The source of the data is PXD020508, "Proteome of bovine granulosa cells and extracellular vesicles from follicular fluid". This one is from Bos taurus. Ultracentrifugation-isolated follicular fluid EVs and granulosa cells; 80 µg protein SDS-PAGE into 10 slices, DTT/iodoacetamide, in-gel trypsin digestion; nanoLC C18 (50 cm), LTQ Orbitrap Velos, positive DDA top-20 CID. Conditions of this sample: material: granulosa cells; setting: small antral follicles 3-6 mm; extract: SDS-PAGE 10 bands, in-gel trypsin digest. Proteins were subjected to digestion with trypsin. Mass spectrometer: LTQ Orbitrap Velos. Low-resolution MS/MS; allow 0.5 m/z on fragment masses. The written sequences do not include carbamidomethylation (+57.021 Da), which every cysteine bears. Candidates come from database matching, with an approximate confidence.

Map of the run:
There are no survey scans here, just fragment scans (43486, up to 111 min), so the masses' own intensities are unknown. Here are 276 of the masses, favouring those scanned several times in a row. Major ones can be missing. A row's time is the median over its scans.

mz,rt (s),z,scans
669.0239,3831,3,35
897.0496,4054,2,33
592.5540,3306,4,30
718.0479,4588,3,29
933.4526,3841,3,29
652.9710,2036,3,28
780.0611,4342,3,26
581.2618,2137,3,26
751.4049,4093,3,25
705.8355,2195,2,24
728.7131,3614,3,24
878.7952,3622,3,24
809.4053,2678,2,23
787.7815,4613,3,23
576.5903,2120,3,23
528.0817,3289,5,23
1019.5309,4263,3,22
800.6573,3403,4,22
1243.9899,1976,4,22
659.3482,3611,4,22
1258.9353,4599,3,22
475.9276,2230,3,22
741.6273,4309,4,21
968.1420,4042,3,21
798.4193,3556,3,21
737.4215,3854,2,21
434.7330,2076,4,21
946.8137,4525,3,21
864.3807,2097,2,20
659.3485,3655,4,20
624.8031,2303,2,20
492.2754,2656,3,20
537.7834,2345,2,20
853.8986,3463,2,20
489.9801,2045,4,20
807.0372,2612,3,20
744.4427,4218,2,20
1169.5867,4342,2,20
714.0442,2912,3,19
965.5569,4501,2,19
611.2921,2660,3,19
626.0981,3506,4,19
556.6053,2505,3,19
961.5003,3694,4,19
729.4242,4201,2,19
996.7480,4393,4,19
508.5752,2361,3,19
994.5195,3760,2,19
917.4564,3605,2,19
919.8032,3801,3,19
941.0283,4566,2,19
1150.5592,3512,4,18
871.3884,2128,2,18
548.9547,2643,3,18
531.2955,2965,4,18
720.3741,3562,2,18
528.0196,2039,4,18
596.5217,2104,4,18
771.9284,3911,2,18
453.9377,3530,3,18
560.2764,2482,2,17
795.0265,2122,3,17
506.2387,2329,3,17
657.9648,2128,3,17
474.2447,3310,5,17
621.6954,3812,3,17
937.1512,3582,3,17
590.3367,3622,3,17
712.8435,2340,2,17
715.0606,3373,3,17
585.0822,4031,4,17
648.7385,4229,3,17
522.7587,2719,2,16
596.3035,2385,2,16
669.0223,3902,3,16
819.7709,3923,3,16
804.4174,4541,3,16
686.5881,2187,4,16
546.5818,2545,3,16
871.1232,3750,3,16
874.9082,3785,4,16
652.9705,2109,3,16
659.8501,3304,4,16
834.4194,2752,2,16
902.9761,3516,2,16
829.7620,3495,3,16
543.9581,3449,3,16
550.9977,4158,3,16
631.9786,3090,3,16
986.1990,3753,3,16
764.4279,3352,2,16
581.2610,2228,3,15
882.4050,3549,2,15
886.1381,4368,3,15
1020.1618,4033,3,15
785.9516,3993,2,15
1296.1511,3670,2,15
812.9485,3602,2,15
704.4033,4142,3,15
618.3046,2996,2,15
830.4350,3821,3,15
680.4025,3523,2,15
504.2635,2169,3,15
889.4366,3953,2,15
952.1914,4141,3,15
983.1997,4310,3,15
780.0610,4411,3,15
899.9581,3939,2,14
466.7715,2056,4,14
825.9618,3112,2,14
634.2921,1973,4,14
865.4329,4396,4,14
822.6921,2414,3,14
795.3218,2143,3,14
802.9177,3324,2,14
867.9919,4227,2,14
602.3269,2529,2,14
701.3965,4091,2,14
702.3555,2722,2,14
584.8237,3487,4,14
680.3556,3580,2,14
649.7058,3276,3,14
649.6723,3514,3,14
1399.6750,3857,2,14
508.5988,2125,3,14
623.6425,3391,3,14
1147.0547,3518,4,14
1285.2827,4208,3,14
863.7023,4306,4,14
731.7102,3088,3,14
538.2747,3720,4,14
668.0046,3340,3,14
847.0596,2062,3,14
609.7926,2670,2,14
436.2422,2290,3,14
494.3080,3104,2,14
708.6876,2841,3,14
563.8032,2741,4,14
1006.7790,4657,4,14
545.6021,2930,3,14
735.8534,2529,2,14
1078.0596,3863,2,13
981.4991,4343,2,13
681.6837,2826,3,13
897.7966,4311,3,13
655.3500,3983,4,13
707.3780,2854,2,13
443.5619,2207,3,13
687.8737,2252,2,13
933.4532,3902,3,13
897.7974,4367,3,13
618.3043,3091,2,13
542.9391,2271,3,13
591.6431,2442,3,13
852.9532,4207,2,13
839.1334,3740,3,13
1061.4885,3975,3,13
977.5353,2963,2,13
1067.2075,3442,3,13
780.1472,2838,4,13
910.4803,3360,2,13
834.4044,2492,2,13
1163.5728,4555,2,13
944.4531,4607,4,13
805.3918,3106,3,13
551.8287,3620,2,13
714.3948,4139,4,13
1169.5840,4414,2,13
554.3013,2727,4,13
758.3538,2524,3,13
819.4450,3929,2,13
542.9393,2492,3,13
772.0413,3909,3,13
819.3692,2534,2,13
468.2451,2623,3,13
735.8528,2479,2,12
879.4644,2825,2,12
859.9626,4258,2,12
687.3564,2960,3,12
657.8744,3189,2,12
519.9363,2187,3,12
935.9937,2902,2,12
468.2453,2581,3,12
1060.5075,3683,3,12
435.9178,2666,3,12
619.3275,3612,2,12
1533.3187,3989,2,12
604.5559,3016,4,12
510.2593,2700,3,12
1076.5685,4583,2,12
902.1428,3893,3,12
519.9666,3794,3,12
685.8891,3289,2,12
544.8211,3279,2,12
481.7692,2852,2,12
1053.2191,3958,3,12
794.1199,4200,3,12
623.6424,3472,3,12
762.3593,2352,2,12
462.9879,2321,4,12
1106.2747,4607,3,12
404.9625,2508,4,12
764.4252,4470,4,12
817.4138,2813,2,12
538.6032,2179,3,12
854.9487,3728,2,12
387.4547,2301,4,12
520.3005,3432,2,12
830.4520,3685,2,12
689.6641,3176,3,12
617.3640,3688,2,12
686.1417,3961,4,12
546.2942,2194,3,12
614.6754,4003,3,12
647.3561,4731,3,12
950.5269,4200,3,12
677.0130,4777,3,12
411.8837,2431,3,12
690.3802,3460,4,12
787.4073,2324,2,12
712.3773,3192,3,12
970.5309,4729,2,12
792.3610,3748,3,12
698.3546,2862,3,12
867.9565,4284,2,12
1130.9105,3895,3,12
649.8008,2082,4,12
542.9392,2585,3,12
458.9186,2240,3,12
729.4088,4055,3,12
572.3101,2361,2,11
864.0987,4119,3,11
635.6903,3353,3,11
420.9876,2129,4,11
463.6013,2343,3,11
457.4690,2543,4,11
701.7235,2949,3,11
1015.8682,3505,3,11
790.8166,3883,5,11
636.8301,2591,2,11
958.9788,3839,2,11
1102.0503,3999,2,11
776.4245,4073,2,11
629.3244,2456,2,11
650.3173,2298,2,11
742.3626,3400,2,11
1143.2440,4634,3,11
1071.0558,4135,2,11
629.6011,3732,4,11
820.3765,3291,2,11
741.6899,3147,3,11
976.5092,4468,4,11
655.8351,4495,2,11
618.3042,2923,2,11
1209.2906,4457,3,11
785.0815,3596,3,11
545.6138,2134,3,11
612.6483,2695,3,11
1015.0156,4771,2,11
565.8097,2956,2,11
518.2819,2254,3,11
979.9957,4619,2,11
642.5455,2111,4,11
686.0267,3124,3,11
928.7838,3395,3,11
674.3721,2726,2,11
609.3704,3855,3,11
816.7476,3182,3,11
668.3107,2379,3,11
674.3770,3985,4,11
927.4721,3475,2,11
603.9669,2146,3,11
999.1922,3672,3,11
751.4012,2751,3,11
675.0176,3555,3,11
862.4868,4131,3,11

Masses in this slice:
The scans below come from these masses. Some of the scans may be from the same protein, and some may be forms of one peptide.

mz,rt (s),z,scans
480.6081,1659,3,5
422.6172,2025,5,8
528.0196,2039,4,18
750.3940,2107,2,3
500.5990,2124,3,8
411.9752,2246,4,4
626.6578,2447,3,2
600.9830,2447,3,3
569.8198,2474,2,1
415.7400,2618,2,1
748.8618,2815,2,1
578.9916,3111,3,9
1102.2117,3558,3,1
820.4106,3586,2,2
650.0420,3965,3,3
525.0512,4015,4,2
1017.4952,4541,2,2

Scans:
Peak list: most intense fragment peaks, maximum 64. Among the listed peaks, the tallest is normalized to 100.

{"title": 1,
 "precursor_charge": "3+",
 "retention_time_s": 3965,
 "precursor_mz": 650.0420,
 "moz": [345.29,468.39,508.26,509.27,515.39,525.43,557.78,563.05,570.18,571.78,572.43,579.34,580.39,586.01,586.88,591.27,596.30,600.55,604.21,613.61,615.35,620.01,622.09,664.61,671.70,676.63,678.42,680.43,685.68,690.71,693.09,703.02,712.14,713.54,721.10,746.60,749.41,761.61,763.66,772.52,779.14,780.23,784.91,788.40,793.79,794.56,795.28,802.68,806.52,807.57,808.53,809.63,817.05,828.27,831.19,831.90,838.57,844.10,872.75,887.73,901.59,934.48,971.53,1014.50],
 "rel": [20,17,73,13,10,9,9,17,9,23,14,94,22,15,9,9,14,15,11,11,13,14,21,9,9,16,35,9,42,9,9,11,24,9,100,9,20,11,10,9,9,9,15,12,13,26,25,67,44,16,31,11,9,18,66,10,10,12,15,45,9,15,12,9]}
Rank 1: GM[Oxidation]GTALKLLLGAGAVAYGIR - 0.99
From: Prohibitin-2 (PHB2, Q2HJ97)
Peak assignments: 345.29 y(3)+, 508.26 y(4)+, 509.27 y(4)+ isotope, 579.34 y(5)+, 580.39 y(5)+ isotope, 600.55 b(13)++, 678.42 y(6)+, 685.68 b(15)++, 721.10 b(16)++, 749.41 y(7)+, 788.40 b(8)+, 802.68 b(17)++, 806.52 y(8)+, 807.57 y(8)+ isotope, 831.19 b(18)++, 844.10 y(17)++, 872.75 y(18)++, 887.73 b(19)++, 901.59 b(9)+, 934.48 y(10)+

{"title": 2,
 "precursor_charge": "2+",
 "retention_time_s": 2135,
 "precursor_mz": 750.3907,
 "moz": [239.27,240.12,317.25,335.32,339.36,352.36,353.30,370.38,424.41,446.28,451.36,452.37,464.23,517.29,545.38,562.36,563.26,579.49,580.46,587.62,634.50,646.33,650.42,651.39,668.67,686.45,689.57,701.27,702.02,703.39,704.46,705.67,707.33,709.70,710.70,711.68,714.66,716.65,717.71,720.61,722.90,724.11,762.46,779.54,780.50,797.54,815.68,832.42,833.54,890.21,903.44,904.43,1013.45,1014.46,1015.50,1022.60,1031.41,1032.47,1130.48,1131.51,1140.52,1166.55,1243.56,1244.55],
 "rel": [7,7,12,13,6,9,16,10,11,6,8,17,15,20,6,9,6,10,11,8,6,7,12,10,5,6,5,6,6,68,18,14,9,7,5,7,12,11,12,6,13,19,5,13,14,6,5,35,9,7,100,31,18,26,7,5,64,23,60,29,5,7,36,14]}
Rank 1: QKIVQAEGEAEAAR - 0.99
From: Prohibitin-2 (PHB2, Q2HJ97)
Peak assignments: 239.27 b(2)-H2O+, 240.12 b(2)-NH3+, 317.25 y(3)+, 352.36 y(7)++ or b(3)-H2O+, 353.30 b(3)-NH3+, 370.38 b(3)+, 446.28 y(4)+, 451.36 b(4)-H2O+, 452.37 b(4)-NH3+ or y(9)++, 517.29 y(5)+, 579.49 b(5)-H2O+, 580.46 b(5)-NH3+, 646.33 y(6)+, 650.42 b(6)-H2O+, 703.39 y(7)+, 704.46 y(7)+ isotope, 779.54 b(7)-H2O+, 780.50 b(7)-NH3+, 797.54 b(7)+, 832.42 y(8)+, 833.54 y(8)+ isotope, 903.44 y(9)+, 904.43 y(9)+ isotope, 1013.45 y(10)-H2O+, 1014.46 y(10)-NH3+, 1015.50 y(10)-NH3+ isotope, 1031.41 y(10)+, 1032.47 y(10)+ isotope, 1130.48 y(11)+, 1131.51 y(11)+ isotope, 1166.55 b(11)-NH3+, 1243.56 y(12)+, 1244.55 y(12)+ isotope

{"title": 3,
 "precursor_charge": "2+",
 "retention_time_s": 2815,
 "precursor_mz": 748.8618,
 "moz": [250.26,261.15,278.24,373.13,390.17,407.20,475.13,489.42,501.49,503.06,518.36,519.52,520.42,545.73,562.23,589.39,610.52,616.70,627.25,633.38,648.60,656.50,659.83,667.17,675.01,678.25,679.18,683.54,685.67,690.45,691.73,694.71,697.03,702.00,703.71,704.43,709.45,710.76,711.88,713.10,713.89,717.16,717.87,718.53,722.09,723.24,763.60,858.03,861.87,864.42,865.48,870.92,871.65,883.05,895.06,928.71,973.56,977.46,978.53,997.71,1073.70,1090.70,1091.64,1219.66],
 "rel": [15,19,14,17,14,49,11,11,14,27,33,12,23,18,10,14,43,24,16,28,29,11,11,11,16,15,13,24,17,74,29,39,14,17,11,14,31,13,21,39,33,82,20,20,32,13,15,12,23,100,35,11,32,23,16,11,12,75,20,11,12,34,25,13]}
Rank 1: QEMELAM[Oxidation]KMLEK - 0.35; alternatively QEM[Oxidation]ELAMKMLEK - 0.05
From: RUN and FYVE domain containing 3 (RUFY3, A0AAA9SSG8), if the peptide is right
Peak assignments, assuming the first: 518.36 b(4)+, 519.52 b(4)+ isotope, 520.42 y(4)+, 648.60 y(5)+, 977.46 b(8)+, 978.53 b(8)+ isotope

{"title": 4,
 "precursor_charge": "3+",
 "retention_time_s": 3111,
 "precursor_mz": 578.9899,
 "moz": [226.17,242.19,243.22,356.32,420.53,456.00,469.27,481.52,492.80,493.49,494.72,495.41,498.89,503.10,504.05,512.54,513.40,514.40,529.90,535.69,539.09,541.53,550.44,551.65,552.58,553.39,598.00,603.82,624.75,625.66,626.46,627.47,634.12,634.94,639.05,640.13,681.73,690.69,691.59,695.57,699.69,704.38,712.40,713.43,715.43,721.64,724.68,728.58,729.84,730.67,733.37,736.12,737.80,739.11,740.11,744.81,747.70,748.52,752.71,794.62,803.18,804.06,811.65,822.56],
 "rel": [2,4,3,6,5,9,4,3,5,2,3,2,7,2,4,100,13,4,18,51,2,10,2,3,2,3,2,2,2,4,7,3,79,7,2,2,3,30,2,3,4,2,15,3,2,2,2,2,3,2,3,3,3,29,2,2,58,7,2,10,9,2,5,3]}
Rank 1: [Acetyl]-AQNLKDLAGRLPSGPR - 0.99
From: Prohibitin-2 (PHB2, Q2HJ97)
Peak assignments: 242.19 b(2)+, 356.32 b(3)+, 420.53 y(8)++, 456.00 y(9)++, 469.27 b(4)+, 512.54 y(10)++, 513.40 y(5)+, 514.40 y(5)+ isotope, 541.53 y(15)+++, 626.46 y(6)+, 627.47 y(6)+ isotope, 634.12 y(12)++, 690.69 y(13)++, 712.40 b(6)+, 713.43 b(6)+ isotope, 747.70 y(14)++, 811.65 y(15)++

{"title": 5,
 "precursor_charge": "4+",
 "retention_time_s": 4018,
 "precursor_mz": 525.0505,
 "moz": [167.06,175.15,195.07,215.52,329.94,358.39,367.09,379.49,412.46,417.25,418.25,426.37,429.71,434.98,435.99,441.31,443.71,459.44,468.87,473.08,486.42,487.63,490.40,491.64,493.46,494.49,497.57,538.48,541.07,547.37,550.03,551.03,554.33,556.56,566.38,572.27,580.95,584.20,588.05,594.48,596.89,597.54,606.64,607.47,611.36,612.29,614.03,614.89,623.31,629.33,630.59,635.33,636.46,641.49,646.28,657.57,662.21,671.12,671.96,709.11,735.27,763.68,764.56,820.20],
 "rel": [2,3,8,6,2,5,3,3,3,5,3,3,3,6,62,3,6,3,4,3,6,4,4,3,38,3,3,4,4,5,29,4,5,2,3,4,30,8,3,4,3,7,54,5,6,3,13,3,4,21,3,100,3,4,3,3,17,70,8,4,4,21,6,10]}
Rank 1: GHYTIGKEIIDLVLDRVR - 0.99
From: Tubulin alpha-1C chain (TUBA1C, Q3ZCJ7)
Peak assignments: 167.06 a(2)+, 175.15 y(1)+, 195.07 b(2)+, 435.99 y(7)++, 493.46 y(8)++, 550.03 y(9)++, 572.27 b(5)+, 580.95 y(15)+++, 606.64 y(10)++, 614.03 b(11)++, 629.33 b(6)+, 635.33 y(16)+++, 671.12 y(11)++ or b(12)++, 763.68 y(13)++, 820.20 y(14)++

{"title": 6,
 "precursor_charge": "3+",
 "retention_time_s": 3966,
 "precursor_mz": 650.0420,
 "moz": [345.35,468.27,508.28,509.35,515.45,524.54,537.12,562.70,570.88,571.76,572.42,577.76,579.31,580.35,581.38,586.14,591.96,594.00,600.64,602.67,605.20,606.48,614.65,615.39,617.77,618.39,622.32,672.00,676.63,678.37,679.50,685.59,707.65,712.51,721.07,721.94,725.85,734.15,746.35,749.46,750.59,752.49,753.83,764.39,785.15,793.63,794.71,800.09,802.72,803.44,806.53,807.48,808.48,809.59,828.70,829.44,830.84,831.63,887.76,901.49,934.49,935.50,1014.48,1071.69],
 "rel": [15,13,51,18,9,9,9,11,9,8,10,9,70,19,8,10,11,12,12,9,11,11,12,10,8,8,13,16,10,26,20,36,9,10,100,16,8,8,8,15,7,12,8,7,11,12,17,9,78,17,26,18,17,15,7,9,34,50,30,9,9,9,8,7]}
Same precursor as scan 1 and at about the same time. Shared peaks include scan 1's b(19)++, y(3)+, y(4)+, y(5)+, y(6)+, y(7)+, y(8)+ and y(10)+.
Rank 1: GM[Oxidation]GTALKLLLGAGAVAYGIR - 0.99
From: Prohibitin-2 (PHB2, Q2HJ97)
Peak assignments: 345.35 y(3)+, 508.28 y(4)+, 509.35 y(4)+ isotope, 524.54 y(11)++, 579.31 y(5)+, 580.35 y(5)+ isotope, 600.64 b(13)++, 678.37 y(6)+, 685.59 b(15)++, 721.07 b(16)++, 749.46 y(7)+, 750.59 y(7)+ isotope, 793.63 y(16)++ or b(17)-H2O++, 802.72 b(17)++, 806.53 y(8)+, 830.84 b(18)++, 887.76 b(19)++, 901.49 b(9)+, 934.49 y(10)+, 1014.48 b(10)+, 1071.69 b(11)+

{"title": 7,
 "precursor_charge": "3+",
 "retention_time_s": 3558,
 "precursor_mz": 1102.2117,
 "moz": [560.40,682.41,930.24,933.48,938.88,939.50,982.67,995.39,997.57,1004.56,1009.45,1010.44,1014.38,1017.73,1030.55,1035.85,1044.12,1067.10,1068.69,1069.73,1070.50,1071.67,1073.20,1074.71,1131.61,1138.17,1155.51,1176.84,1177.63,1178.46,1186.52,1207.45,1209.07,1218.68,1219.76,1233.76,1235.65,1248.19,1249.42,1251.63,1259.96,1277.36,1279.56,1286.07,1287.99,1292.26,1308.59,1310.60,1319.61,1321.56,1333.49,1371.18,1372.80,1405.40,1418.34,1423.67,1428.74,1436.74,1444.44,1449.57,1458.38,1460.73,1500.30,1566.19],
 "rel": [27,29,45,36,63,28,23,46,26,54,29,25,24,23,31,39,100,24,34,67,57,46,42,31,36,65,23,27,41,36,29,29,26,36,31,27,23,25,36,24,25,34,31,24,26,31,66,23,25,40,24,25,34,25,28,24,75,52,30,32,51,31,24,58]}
Rank 1: ALKVLDNYLTSPLPDEVDETSAEDEGISQR - 0.90
From: Chloride intracellular channel protein 1 (CLIC1, Q5E9B7)
Peak assignments: 560.40 y(5)+, 933.48 y(8)+, 938.88 y(17)++, 995.39 y(18)++, 1004.56 y(9)+, 1030.55 b(9)+, 1044.12 y(19)++, 1131.61 b(10)+, 1138.17 y(21)++, 1186.52 b(22)++, 1218.68 b(11)+, 1219.76 b(11)+ isotope, 1308.59 b(24)++, 1321.56 y(12)+, 1333.49 y(24)++, 1428.74 b(13)+, 1436.74 y(13)+, 1458.38 b(27)++, 1566.19 b(29)++

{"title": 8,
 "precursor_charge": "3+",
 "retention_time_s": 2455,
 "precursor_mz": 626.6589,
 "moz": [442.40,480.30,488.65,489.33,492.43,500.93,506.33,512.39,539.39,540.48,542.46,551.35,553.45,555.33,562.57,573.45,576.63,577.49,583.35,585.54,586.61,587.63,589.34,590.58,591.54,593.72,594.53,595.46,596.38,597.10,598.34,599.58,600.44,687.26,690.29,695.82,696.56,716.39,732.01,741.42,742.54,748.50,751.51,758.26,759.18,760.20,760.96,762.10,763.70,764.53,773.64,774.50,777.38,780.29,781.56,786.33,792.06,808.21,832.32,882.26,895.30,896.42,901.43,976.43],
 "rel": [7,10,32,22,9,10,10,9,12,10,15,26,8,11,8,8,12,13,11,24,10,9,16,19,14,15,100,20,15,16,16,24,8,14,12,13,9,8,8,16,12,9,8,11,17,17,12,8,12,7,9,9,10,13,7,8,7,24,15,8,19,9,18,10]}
Rank 1: LLCGKETVVTSTTEPSR - 0.90
From: Glucosidase 2 subunit beta (PRKCSH, Q28034)
Peak assignments: 442.40 b(8)-H2O++, 489.33 y(9)++, 500.93 b(9)++, 551.35 b(10)++ or y(15)+++, 589.34 y(5)+ or y(11)++, 594.53 b(11)++, 690.29 y(6)+, 777.38 y(7)+, 901.43 b(8)+

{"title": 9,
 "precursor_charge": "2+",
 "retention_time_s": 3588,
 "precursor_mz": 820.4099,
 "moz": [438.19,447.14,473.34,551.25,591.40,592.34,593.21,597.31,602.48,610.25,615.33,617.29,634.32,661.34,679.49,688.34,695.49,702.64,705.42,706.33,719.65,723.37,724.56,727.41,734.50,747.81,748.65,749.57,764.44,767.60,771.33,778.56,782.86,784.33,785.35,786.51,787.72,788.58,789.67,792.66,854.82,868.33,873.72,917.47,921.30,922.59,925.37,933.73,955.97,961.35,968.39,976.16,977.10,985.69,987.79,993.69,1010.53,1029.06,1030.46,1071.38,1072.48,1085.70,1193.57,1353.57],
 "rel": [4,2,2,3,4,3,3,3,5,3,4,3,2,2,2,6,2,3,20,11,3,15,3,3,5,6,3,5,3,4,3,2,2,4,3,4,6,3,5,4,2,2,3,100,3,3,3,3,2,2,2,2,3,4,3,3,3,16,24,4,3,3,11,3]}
Rank 1: ATNCYLPAFENVLK - 0.99
From: Glutathione S-transferase (GSTA5, E1BGC0)
Peak assignments: 447.14 b(4)+, 473.34 y(4)+, 602.48 y(5)+, 610.25 b(5)+, 705.42 b(6)-H2O+, 723.37 b(6)+, 724.56 b(6)+ isotope, 749.57 y(6)+, 917.47 y(8)+, 1030.46 y(9)+, 1193.57 y(10)+, 1353.57 y(11)+

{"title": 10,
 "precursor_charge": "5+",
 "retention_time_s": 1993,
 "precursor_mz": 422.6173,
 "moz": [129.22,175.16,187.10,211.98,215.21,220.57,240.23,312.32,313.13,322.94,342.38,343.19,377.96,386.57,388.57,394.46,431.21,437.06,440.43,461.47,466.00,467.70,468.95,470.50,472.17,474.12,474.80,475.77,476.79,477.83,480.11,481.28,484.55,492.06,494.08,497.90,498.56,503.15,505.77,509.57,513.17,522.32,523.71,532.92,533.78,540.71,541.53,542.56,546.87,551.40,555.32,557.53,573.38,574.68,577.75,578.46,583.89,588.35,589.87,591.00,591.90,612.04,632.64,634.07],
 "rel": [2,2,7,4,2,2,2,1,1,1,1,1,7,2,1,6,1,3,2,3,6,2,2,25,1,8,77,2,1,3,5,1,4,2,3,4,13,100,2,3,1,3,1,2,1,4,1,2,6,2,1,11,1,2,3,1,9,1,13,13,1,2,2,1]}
Rank 1: TLKEEAEKPEEAAKDQHR - 0.99
From: Glucosidase 2 subunit beta (PRKCSH, Q28034)
Peak assignments: 187.10 a(2)+, 440.43 y(3)+, 474.12 y(12)-H2O+++, 477.83 y(8)++, 557.53 b(15)+++, 583.89 y(15)-H2O+++, 589.87 y(15)+++

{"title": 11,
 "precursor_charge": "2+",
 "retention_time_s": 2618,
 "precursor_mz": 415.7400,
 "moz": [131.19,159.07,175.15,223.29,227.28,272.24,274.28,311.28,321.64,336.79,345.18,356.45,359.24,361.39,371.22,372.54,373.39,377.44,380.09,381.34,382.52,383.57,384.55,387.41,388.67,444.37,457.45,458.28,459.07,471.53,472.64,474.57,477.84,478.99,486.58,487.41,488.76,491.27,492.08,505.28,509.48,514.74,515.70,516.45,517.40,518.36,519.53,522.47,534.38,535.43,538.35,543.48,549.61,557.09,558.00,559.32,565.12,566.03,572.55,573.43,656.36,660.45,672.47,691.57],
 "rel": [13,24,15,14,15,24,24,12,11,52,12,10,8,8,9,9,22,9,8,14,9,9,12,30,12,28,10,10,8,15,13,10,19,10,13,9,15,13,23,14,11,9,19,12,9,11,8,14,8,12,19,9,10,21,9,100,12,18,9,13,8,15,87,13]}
Rank 1: SALDAVVR - 0.98
From: Protein FAM3C (FAM3C, A5PKI3)
Peak assignments: 131.19 a(2)+, 159.07 b(2)+, 175.15 y(1)+, 272.24 b(3)+, 274.28 y(2)+, 336.79 y(6)++, 373.39 y(3)+, 444.37 y(4)+, 559.32 y(5)+, 656.36 b(7)+, 672.47 y(6)+

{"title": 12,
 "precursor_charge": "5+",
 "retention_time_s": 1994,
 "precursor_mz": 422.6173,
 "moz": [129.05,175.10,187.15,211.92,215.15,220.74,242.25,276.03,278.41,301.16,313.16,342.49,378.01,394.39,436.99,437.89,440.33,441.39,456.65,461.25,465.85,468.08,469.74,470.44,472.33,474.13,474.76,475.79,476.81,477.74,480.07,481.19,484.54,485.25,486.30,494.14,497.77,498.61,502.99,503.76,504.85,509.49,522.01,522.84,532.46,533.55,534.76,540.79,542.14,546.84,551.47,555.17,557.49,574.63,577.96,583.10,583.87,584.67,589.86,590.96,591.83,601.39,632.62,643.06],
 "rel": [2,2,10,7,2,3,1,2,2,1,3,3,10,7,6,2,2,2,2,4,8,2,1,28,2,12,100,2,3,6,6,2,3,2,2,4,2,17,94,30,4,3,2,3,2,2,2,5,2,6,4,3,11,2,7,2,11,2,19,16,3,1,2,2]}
The same precursor as scan 10 and at about the same time. The peaks in common include that scan's b(15)+++, y(3)+ and y(15)+++.
Rank 1: TLKEEAEKPEEAAKDQHR - 0.99
From: Glucosidase 2 subunit beta (PRKCSH, Q28034)
Peak assignments: 175.10 y(1)+, 187.15 a(2)+, 215.15 b(2)+, 378.01 y(6)++, 440.33 y(3)+, 472.33 b(4)+, 555.17 y(4)+, 557.49 b(15)+++, 589.86 y(15)+++

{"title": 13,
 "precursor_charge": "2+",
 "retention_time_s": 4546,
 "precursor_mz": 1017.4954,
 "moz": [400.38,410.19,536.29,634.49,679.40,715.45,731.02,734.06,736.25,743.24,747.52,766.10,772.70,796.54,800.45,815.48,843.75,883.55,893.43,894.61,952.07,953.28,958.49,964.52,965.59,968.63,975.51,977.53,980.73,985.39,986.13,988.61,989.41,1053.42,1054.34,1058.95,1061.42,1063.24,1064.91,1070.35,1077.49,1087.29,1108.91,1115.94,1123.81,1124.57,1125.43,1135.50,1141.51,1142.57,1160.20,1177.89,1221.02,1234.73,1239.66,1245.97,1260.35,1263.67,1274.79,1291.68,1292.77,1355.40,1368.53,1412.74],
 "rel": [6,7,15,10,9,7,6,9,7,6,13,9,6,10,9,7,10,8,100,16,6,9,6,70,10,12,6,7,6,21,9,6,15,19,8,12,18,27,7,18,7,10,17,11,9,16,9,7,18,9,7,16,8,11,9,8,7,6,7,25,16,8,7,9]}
Rank 1: FFDM[Oxidation]WGGNVAPFIEFLK - 0.95
From: Protein FAM3C (FAM3C, A5PKI3)
Peak assignments: 410.19 b(3)+, 536.29 y(4)+, 715.45 a(5)+, 743.24 b(5)+, 796.54 y(6)+, 800.45 b(6)+, 893.43 y(7)+, 894.61 y(7)+ isotope, 953.28 b(8)-H2O+, 964.52 y(8)+, 965.59 y(8)+ isotope, 1053.42 b(9)-NH3+, 1054.34 b(9)-NH3+ isotope, 1070.35 b(9)+, 1124.57 b(10)-NH3+, 1125.43 b(10)-NH3+ isotope, 1141.51 b(10)+, 1142.57 b(10)+ isotope, 1177.89 y(10)+, 1234.73 y(11)+, 1274.79 y(12)-NH3+, 1291.68 y(12)+, 1292.77 y(12)+ isotope, 1368.53 b(12)-NH3+

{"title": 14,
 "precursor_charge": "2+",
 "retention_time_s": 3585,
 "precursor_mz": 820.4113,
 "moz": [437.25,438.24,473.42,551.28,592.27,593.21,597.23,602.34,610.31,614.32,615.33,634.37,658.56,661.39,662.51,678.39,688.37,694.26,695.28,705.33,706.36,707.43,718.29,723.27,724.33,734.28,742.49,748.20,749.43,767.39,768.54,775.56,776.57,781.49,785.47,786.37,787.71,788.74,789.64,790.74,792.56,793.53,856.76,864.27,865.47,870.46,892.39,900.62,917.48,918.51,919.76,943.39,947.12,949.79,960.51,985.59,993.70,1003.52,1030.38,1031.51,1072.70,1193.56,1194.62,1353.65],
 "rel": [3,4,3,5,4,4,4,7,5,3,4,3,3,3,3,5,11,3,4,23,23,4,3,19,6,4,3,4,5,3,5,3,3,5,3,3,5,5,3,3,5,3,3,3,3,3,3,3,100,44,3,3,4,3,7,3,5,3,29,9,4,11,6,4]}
The same precursor as scan 9 and at about the same time. Shared peaks include that scan's b(6)+, y(4)+, y(5)+, y(6)+, y(8)+, y(9)+, y(10)+ and y(11)+.
Rank 1: ATNCYLPAFENVLK - 0.99
From: Glutathione S-transferase (GSTA5, E1BGC0)
Peak assignments: 473.42 y(4)+, 592.27 b(5)-H2O+, 593.21 b(5)-NH3+, 602.34 y(5)+, 610.31 b(5)+, 695.28 a(6)+, 705.33 b(6)-H2O+, 706.36 b(6)-NH3+, 707.43 b(6)-NH3+ isotope, 723.27 b(6)+, 724.33 b(6)+ isotope, 749.43 y(6)+, 917.48 y(8)+, 918.51 y(8)+ isotope, 1030.38 y(9)+, 1031.51 y(9)+ isotope, 1193.56 y(10)+, 1194.62 y(10)+ isotope, 1353.65 y(11)+

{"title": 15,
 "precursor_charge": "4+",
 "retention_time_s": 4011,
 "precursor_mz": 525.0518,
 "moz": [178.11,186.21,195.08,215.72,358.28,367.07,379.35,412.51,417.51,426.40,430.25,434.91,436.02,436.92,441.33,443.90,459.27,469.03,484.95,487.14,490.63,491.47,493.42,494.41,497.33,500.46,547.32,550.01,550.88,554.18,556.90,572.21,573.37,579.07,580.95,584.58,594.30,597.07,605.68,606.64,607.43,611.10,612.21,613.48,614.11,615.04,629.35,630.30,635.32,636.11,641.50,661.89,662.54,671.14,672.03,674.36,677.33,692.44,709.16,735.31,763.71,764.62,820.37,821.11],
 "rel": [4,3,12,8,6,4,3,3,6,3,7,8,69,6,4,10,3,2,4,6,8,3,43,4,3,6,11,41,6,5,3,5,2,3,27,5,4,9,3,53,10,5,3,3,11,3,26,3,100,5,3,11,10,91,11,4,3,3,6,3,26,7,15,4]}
Same precursor as scan 5 and at about the same time. The peaks in common include scan 5's y(7)++, y(8)++, y(9)++, y(10)++, y(13)++, y(14)++, y(15)+++ and y(16)+++.
Rank 1: GHYTIGKEIIDLVLDRVR - 0.99
From: Tubulin alpha-1C chain (TUBA1C, Q3ZCJ7)
Peak assignments: 195.08 b(2)+, 215.72 y(3)++, 358.28 b(3)+, 430.25 y(3)+, 436.02 y(7)++, 443.90 b(8)++, 459.27 b(4)+, 490.63 y(12)+++, 493.42 y(8)++, 547.32 y(14)+++, 550.01 y(9)++, 572.21 b(5)+, 580.95 y(15)+++, 606.64 y(10)++, 614.11 b(11)++, 629.35 b(6)+, 630.30 b(6)+ isotope, 635.32 y(16)+++, 661.89 b(12)-H2O++ or y(11)-H2O++, 671.14 y(11)++ or b(12)++, 763.71 y(13)++, 820.37 y(14)++

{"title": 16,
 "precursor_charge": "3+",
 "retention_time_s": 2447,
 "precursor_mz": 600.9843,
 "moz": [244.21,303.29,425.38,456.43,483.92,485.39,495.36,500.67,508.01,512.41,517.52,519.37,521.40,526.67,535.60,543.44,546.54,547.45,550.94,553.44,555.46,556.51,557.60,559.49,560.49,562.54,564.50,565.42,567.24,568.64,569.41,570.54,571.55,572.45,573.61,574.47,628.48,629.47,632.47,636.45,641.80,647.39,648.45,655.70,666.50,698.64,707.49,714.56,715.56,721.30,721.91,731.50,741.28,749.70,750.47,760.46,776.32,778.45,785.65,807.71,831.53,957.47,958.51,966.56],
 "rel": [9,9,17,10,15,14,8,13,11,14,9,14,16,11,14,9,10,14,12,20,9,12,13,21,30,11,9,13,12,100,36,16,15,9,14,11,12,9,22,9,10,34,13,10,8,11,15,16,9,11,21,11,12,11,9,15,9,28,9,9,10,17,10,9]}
Rank 1: RLWEEQQAISKEQR - 0.99
From: Glucosidase 2 subunit beta (PRKCSH, Q28034)
Peak assignments: 303.29 y(2)+, 456.43 b(3)+, 521.40 b(8)++, 560.49 y(4)+, 647.39 y(5)+, 648.45 y(5)+ isotope, 714.56 b(5)+, 715.56 b(5)+ isotope, 760.46 y(6)+, 831.53 y(7)+

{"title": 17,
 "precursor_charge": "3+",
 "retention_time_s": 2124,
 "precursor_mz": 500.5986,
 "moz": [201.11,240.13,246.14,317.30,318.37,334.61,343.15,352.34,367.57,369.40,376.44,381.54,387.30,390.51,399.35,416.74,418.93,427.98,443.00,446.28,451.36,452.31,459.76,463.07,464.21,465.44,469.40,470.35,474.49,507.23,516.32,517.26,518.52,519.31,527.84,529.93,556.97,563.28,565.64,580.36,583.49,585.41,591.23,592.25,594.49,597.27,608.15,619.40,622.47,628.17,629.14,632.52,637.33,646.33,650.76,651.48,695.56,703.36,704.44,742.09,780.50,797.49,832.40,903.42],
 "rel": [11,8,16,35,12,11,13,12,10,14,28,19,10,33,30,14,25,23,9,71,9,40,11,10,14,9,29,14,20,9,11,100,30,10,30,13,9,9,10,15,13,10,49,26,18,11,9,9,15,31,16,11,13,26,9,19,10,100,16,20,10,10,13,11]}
The same neutral mass as scan 2, in a different charge state and at about the same time. The peaks in common include scan 2's b(7)+, y(3)+, y(4)+, y(5)+, y(6)+, y(7)+, y(8)+ and y(9)+.
Rank 1: QKIVQAEGEAEAAR - 0.99
From: Prohibitin-2 (PHB2, Q2HJ97)
Peak assignments: 240.13 b(2)-NH3+, 246.14 y(2)+, 317.30 y(3)+, 352.34 y(7)++ or b(3)-H2O+, 399.35 b(7)++, 416.74 y(8)++, 427.98 b(8)++, 446.28 y(4)+, 451.36 b(4)-H2O+, 452.31 y(9)++, 469.40 b(4)+, 516.32 y(10)++, 517.26 y(5)+, 527.84 b(10)++, 580.36 b(5)-NH3+, 622.47 y(12)++, 628.17 b(12)++, 646.33 y(6)+, 703.36 y(7)+, 704.44 y(7)+ isotope, 797.49 b(7)+, 832.40 y(8)+, 903.42 y(9)+

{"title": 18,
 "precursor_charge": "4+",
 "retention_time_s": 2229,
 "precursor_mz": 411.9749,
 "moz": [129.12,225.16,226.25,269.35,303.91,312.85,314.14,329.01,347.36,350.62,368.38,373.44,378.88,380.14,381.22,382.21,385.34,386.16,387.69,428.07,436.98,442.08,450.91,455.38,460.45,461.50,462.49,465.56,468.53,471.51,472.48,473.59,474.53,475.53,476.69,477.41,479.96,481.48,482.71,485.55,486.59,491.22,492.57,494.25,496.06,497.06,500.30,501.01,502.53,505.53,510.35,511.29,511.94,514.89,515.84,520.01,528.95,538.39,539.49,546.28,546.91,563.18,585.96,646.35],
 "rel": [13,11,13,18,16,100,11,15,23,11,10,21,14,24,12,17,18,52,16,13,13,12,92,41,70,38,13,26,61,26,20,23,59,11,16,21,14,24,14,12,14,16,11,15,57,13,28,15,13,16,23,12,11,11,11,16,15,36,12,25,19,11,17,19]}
Rank 1: SHRQDYLVGNKLSK - 0.99
From: Glutathione S-transferase (GSTA5, E1BGC0)
Peak assignments: 225.16 b(2)+, 312.85 b(5)++, 347.36 y(3)+, 373.44 y(7)++, 450.91 b(7)++, 474.53 y(12)+++, 491.22 b(4)-H2O+ or b(8)-H2O++, 528.95 b(9)++, 585.96 b(10)++, 646.35 y(6)+

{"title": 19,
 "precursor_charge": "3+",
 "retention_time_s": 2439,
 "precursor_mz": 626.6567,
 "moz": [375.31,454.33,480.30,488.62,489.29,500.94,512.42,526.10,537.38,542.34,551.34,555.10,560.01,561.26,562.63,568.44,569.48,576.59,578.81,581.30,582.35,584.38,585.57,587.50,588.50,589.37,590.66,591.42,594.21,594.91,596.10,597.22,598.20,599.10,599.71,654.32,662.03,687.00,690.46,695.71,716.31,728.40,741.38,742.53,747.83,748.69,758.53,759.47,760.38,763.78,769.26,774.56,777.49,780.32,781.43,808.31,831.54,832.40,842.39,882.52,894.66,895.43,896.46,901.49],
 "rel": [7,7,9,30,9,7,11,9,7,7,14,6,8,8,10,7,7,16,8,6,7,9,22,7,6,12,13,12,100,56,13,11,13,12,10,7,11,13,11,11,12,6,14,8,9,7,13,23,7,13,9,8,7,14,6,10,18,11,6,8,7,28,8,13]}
The same precursor as scan 8 and at about the same time. Recurring here: scan 8's b(8)+, b(9)++, b(11)++, y(6)+, y(7)+ and y(9)++.
Rank 1: LLCGKETVVTSTTEPSR - 0.99
From: Glucosidase 2 subunit beta (PRKCSH, Q28034)
Peak assignments: 488.62 y(4)+, 489.29 y(9)++, 500.94 b(9)++, 589.37 y(5)+ or y(11)++, 594.91 b(11)++, 690.46 y(6)+, 759.47 y(7)-H2O+, 760.38 y(7)-H2O+ isotope, 777.49 y(7)+, 901.49 b(8)+

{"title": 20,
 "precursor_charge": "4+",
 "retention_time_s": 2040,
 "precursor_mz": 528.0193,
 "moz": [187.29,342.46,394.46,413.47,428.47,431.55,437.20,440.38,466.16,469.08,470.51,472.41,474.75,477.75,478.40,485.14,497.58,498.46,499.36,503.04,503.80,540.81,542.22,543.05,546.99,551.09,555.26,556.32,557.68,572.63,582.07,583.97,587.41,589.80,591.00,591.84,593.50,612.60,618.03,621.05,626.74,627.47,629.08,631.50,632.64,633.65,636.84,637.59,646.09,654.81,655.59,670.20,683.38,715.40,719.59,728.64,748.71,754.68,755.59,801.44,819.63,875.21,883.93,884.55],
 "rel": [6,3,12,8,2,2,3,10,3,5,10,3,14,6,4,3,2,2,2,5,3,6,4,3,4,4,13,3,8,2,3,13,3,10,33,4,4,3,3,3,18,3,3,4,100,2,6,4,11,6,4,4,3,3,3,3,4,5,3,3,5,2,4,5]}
Same neutral mass as scan 12, at another charge. Shared peaks include scan 12's b(4)+, y(3)+, y(4)+ and y(15)+++.
Rank 1: TLKEEAEKPEEAAKDQHR - 0.99
From: Glucosidase 2 subunit beta (PRKCSH, Q28034)
Peak assignments: 187.29 a(2)+, 394.46 y(10)+++, 413.47 y(7)++, 440.38 y(3)+, 470.51 b(13)-H2O+++, 472.41 b(4)+, 555.26 y(4)+, 556.32 y(4)+ isotope, 583.97 y(15)-H2O+++, 589.80 y(15)+++, 591.00 y(10)++, 632.64 y(16)+++, 646.09 y(11)-H2O++ or b(17)+++, 683.38 y(5)+, 801.44 b(7)+

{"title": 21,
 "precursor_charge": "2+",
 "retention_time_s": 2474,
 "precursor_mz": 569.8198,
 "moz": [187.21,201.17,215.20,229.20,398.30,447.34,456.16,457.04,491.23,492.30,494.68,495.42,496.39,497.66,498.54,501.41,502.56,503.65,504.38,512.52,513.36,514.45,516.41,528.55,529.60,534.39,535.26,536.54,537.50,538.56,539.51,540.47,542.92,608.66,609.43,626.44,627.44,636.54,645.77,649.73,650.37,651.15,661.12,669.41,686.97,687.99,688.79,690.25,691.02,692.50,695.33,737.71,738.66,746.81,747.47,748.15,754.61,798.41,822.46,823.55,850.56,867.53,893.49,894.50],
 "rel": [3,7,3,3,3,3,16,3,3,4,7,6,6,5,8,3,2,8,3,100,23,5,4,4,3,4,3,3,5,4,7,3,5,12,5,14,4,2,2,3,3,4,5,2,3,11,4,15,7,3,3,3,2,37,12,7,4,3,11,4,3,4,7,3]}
Rank 1: DLAGRLPSGPR - 0.99
From: Prohibitin-2 (PHB2, Q2HJ97)
Peak assignments: 201.17 a(2)+, 229.20 b(2)+, 398.30 y(4)-H2O+, 456.16 y(9)++, 512.52 y(10)++, 513.36 y(5)+ or b(5)+, 608.66 b(6)-H2O+ or y(6)-H2O+, 626.44 y(6)+ or b(6)+, 822.46 y(8)-NH3+, 823.55 y(8)-NH3+ isotope, 850.56 b(9)-NH3+, 867.53 b(9)+

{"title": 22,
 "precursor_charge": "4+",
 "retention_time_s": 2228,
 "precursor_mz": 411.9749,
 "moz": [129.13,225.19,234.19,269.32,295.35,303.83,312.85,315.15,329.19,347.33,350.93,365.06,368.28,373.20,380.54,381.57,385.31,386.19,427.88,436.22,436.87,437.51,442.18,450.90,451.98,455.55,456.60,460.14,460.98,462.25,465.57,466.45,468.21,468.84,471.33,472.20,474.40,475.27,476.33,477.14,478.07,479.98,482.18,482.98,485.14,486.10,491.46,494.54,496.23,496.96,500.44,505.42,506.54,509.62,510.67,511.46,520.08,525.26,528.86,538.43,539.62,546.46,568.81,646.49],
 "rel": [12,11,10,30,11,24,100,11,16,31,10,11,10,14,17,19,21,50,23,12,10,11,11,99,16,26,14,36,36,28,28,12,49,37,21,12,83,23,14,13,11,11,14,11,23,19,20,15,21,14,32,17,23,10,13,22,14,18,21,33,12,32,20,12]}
The same precursor as scan 18 and at about the same time. Shared peaks include scan 18's b(2)+, b(5)++, b(7)++, b(9)++, y(3)+, y(6)+, y(7)++ and y(12)+++.
Rank 1: SHRQDYLVGNKLSK - 0.99
From: Glutathione S-transferase (GSTA5, E1BGC0)
Peak assignments: 225.19 b(2)+, 234.19 y(2)+, 312.85 b(5)++, 347.33 y(3)+, 373.20 y(7)++, 450.90 b(7)++, 474.40 y(12)+++, 500.44 b(8)++, 511.46 y(9)++, 528.86 b(9)++, 568.81 y(10)++, 646.49 y(6)+

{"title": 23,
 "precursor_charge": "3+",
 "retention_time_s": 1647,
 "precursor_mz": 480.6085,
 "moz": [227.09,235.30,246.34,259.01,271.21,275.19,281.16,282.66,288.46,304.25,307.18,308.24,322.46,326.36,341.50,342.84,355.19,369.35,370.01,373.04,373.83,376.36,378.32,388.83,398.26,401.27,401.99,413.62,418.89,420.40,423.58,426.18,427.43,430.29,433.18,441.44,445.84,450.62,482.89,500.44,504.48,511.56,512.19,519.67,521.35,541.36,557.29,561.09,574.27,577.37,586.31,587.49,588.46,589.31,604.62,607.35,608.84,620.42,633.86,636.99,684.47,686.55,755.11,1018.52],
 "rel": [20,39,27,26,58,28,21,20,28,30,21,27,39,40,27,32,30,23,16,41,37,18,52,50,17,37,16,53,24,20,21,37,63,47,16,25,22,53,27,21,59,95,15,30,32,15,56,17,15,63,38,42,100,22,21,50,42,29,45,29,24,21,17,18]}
Rank 1: RHPEYAVSVLLR - 0.30
From: Albumin (ALB, P02769), if the peptide is right
Peak assignments: 401.27 y(3)+, 427.43 b(7)++, 500.44 y(4)+, 574.27 y(10)++, 587.49 y(5)+, 686.55 y(6)+

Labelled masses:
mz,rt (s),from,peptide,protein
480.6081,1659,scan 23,RHPEYAVSVLLR (only a guess),"ALB, if the peptide is right"
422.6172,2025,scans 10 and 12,TLKEEAEKPEEAAKDQHR,PRKCSH
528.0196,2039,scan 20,TLKEEAEKPEEAAKDQHR,PRKCSH
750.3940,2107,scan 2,QKIVQAEGEAEAAR,PHB2
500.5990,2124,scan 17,QKIVQAEGEAEAAR,PHB2
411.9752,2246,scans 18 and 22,SHRQDYLVGNKLSK,GSTA5
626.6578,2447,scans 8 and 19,LLCGKETVVTSTTEPSR,PRKCSH
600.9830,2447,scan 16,RLWEEQQAISKEQR,PRKCSH
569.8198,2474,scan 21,DLAGRLPSGPR,PHB2
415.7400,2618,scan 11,SALDAVVR,FAM3C
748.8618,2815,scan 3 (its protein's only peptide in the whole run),QEMELAM[Oxidation]KMLEK (only a guess),"RUFY3, if the peptide is right (rests on one peptide)"
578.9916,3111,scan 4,[Acetyl]-AQNLKDLAGRLPSGPR,PHB2
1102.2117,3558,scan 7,ALKVLDNYLTSPLPDEVDETSAEDEGISQR,CLIC1
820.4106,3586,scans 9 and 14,ATNCYLPAFENVLK,GSTA5
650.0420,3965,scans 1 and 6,GM[Oxidation]GTALKLLLGAGAVAYGIR,PHB2
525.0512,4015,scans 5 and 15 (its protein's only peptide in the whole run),GHYTIGKEIIDLVLDRVR,TUBA1C (rests on one peptide)
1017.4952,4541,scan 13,FFDM[Oxidation]WGGNVAPFIEFLK,FAM3C

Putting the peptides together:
- Scans 1, 2, 4, 6, 17 and 21: 4 peptides of Prohibitin-2 (PHB2, Q2HJ97). These scans cover residues 2-37 and 223-236 of its 299 residues.
- Scans 8, 10, 12, 16, 19 and 20: 3 peptides of Glucosidase 2 subunit beta (PRKCSH, Q28034). These scans cover residues 177-208 and 488-504 of its 533 residues.
- Scans 9, 14, 18 and 22: 2 peptides of Glutathione S-transferase (GSTA5, E1BGC0). These scans cover residues 128-155 of its 239 residues.
- Scans 11 and 13: 2 peptides of Protein FAM3C (FAM3C, A5PKI3). These scans cover residues 42-49 and 121-137 of its 227 residues.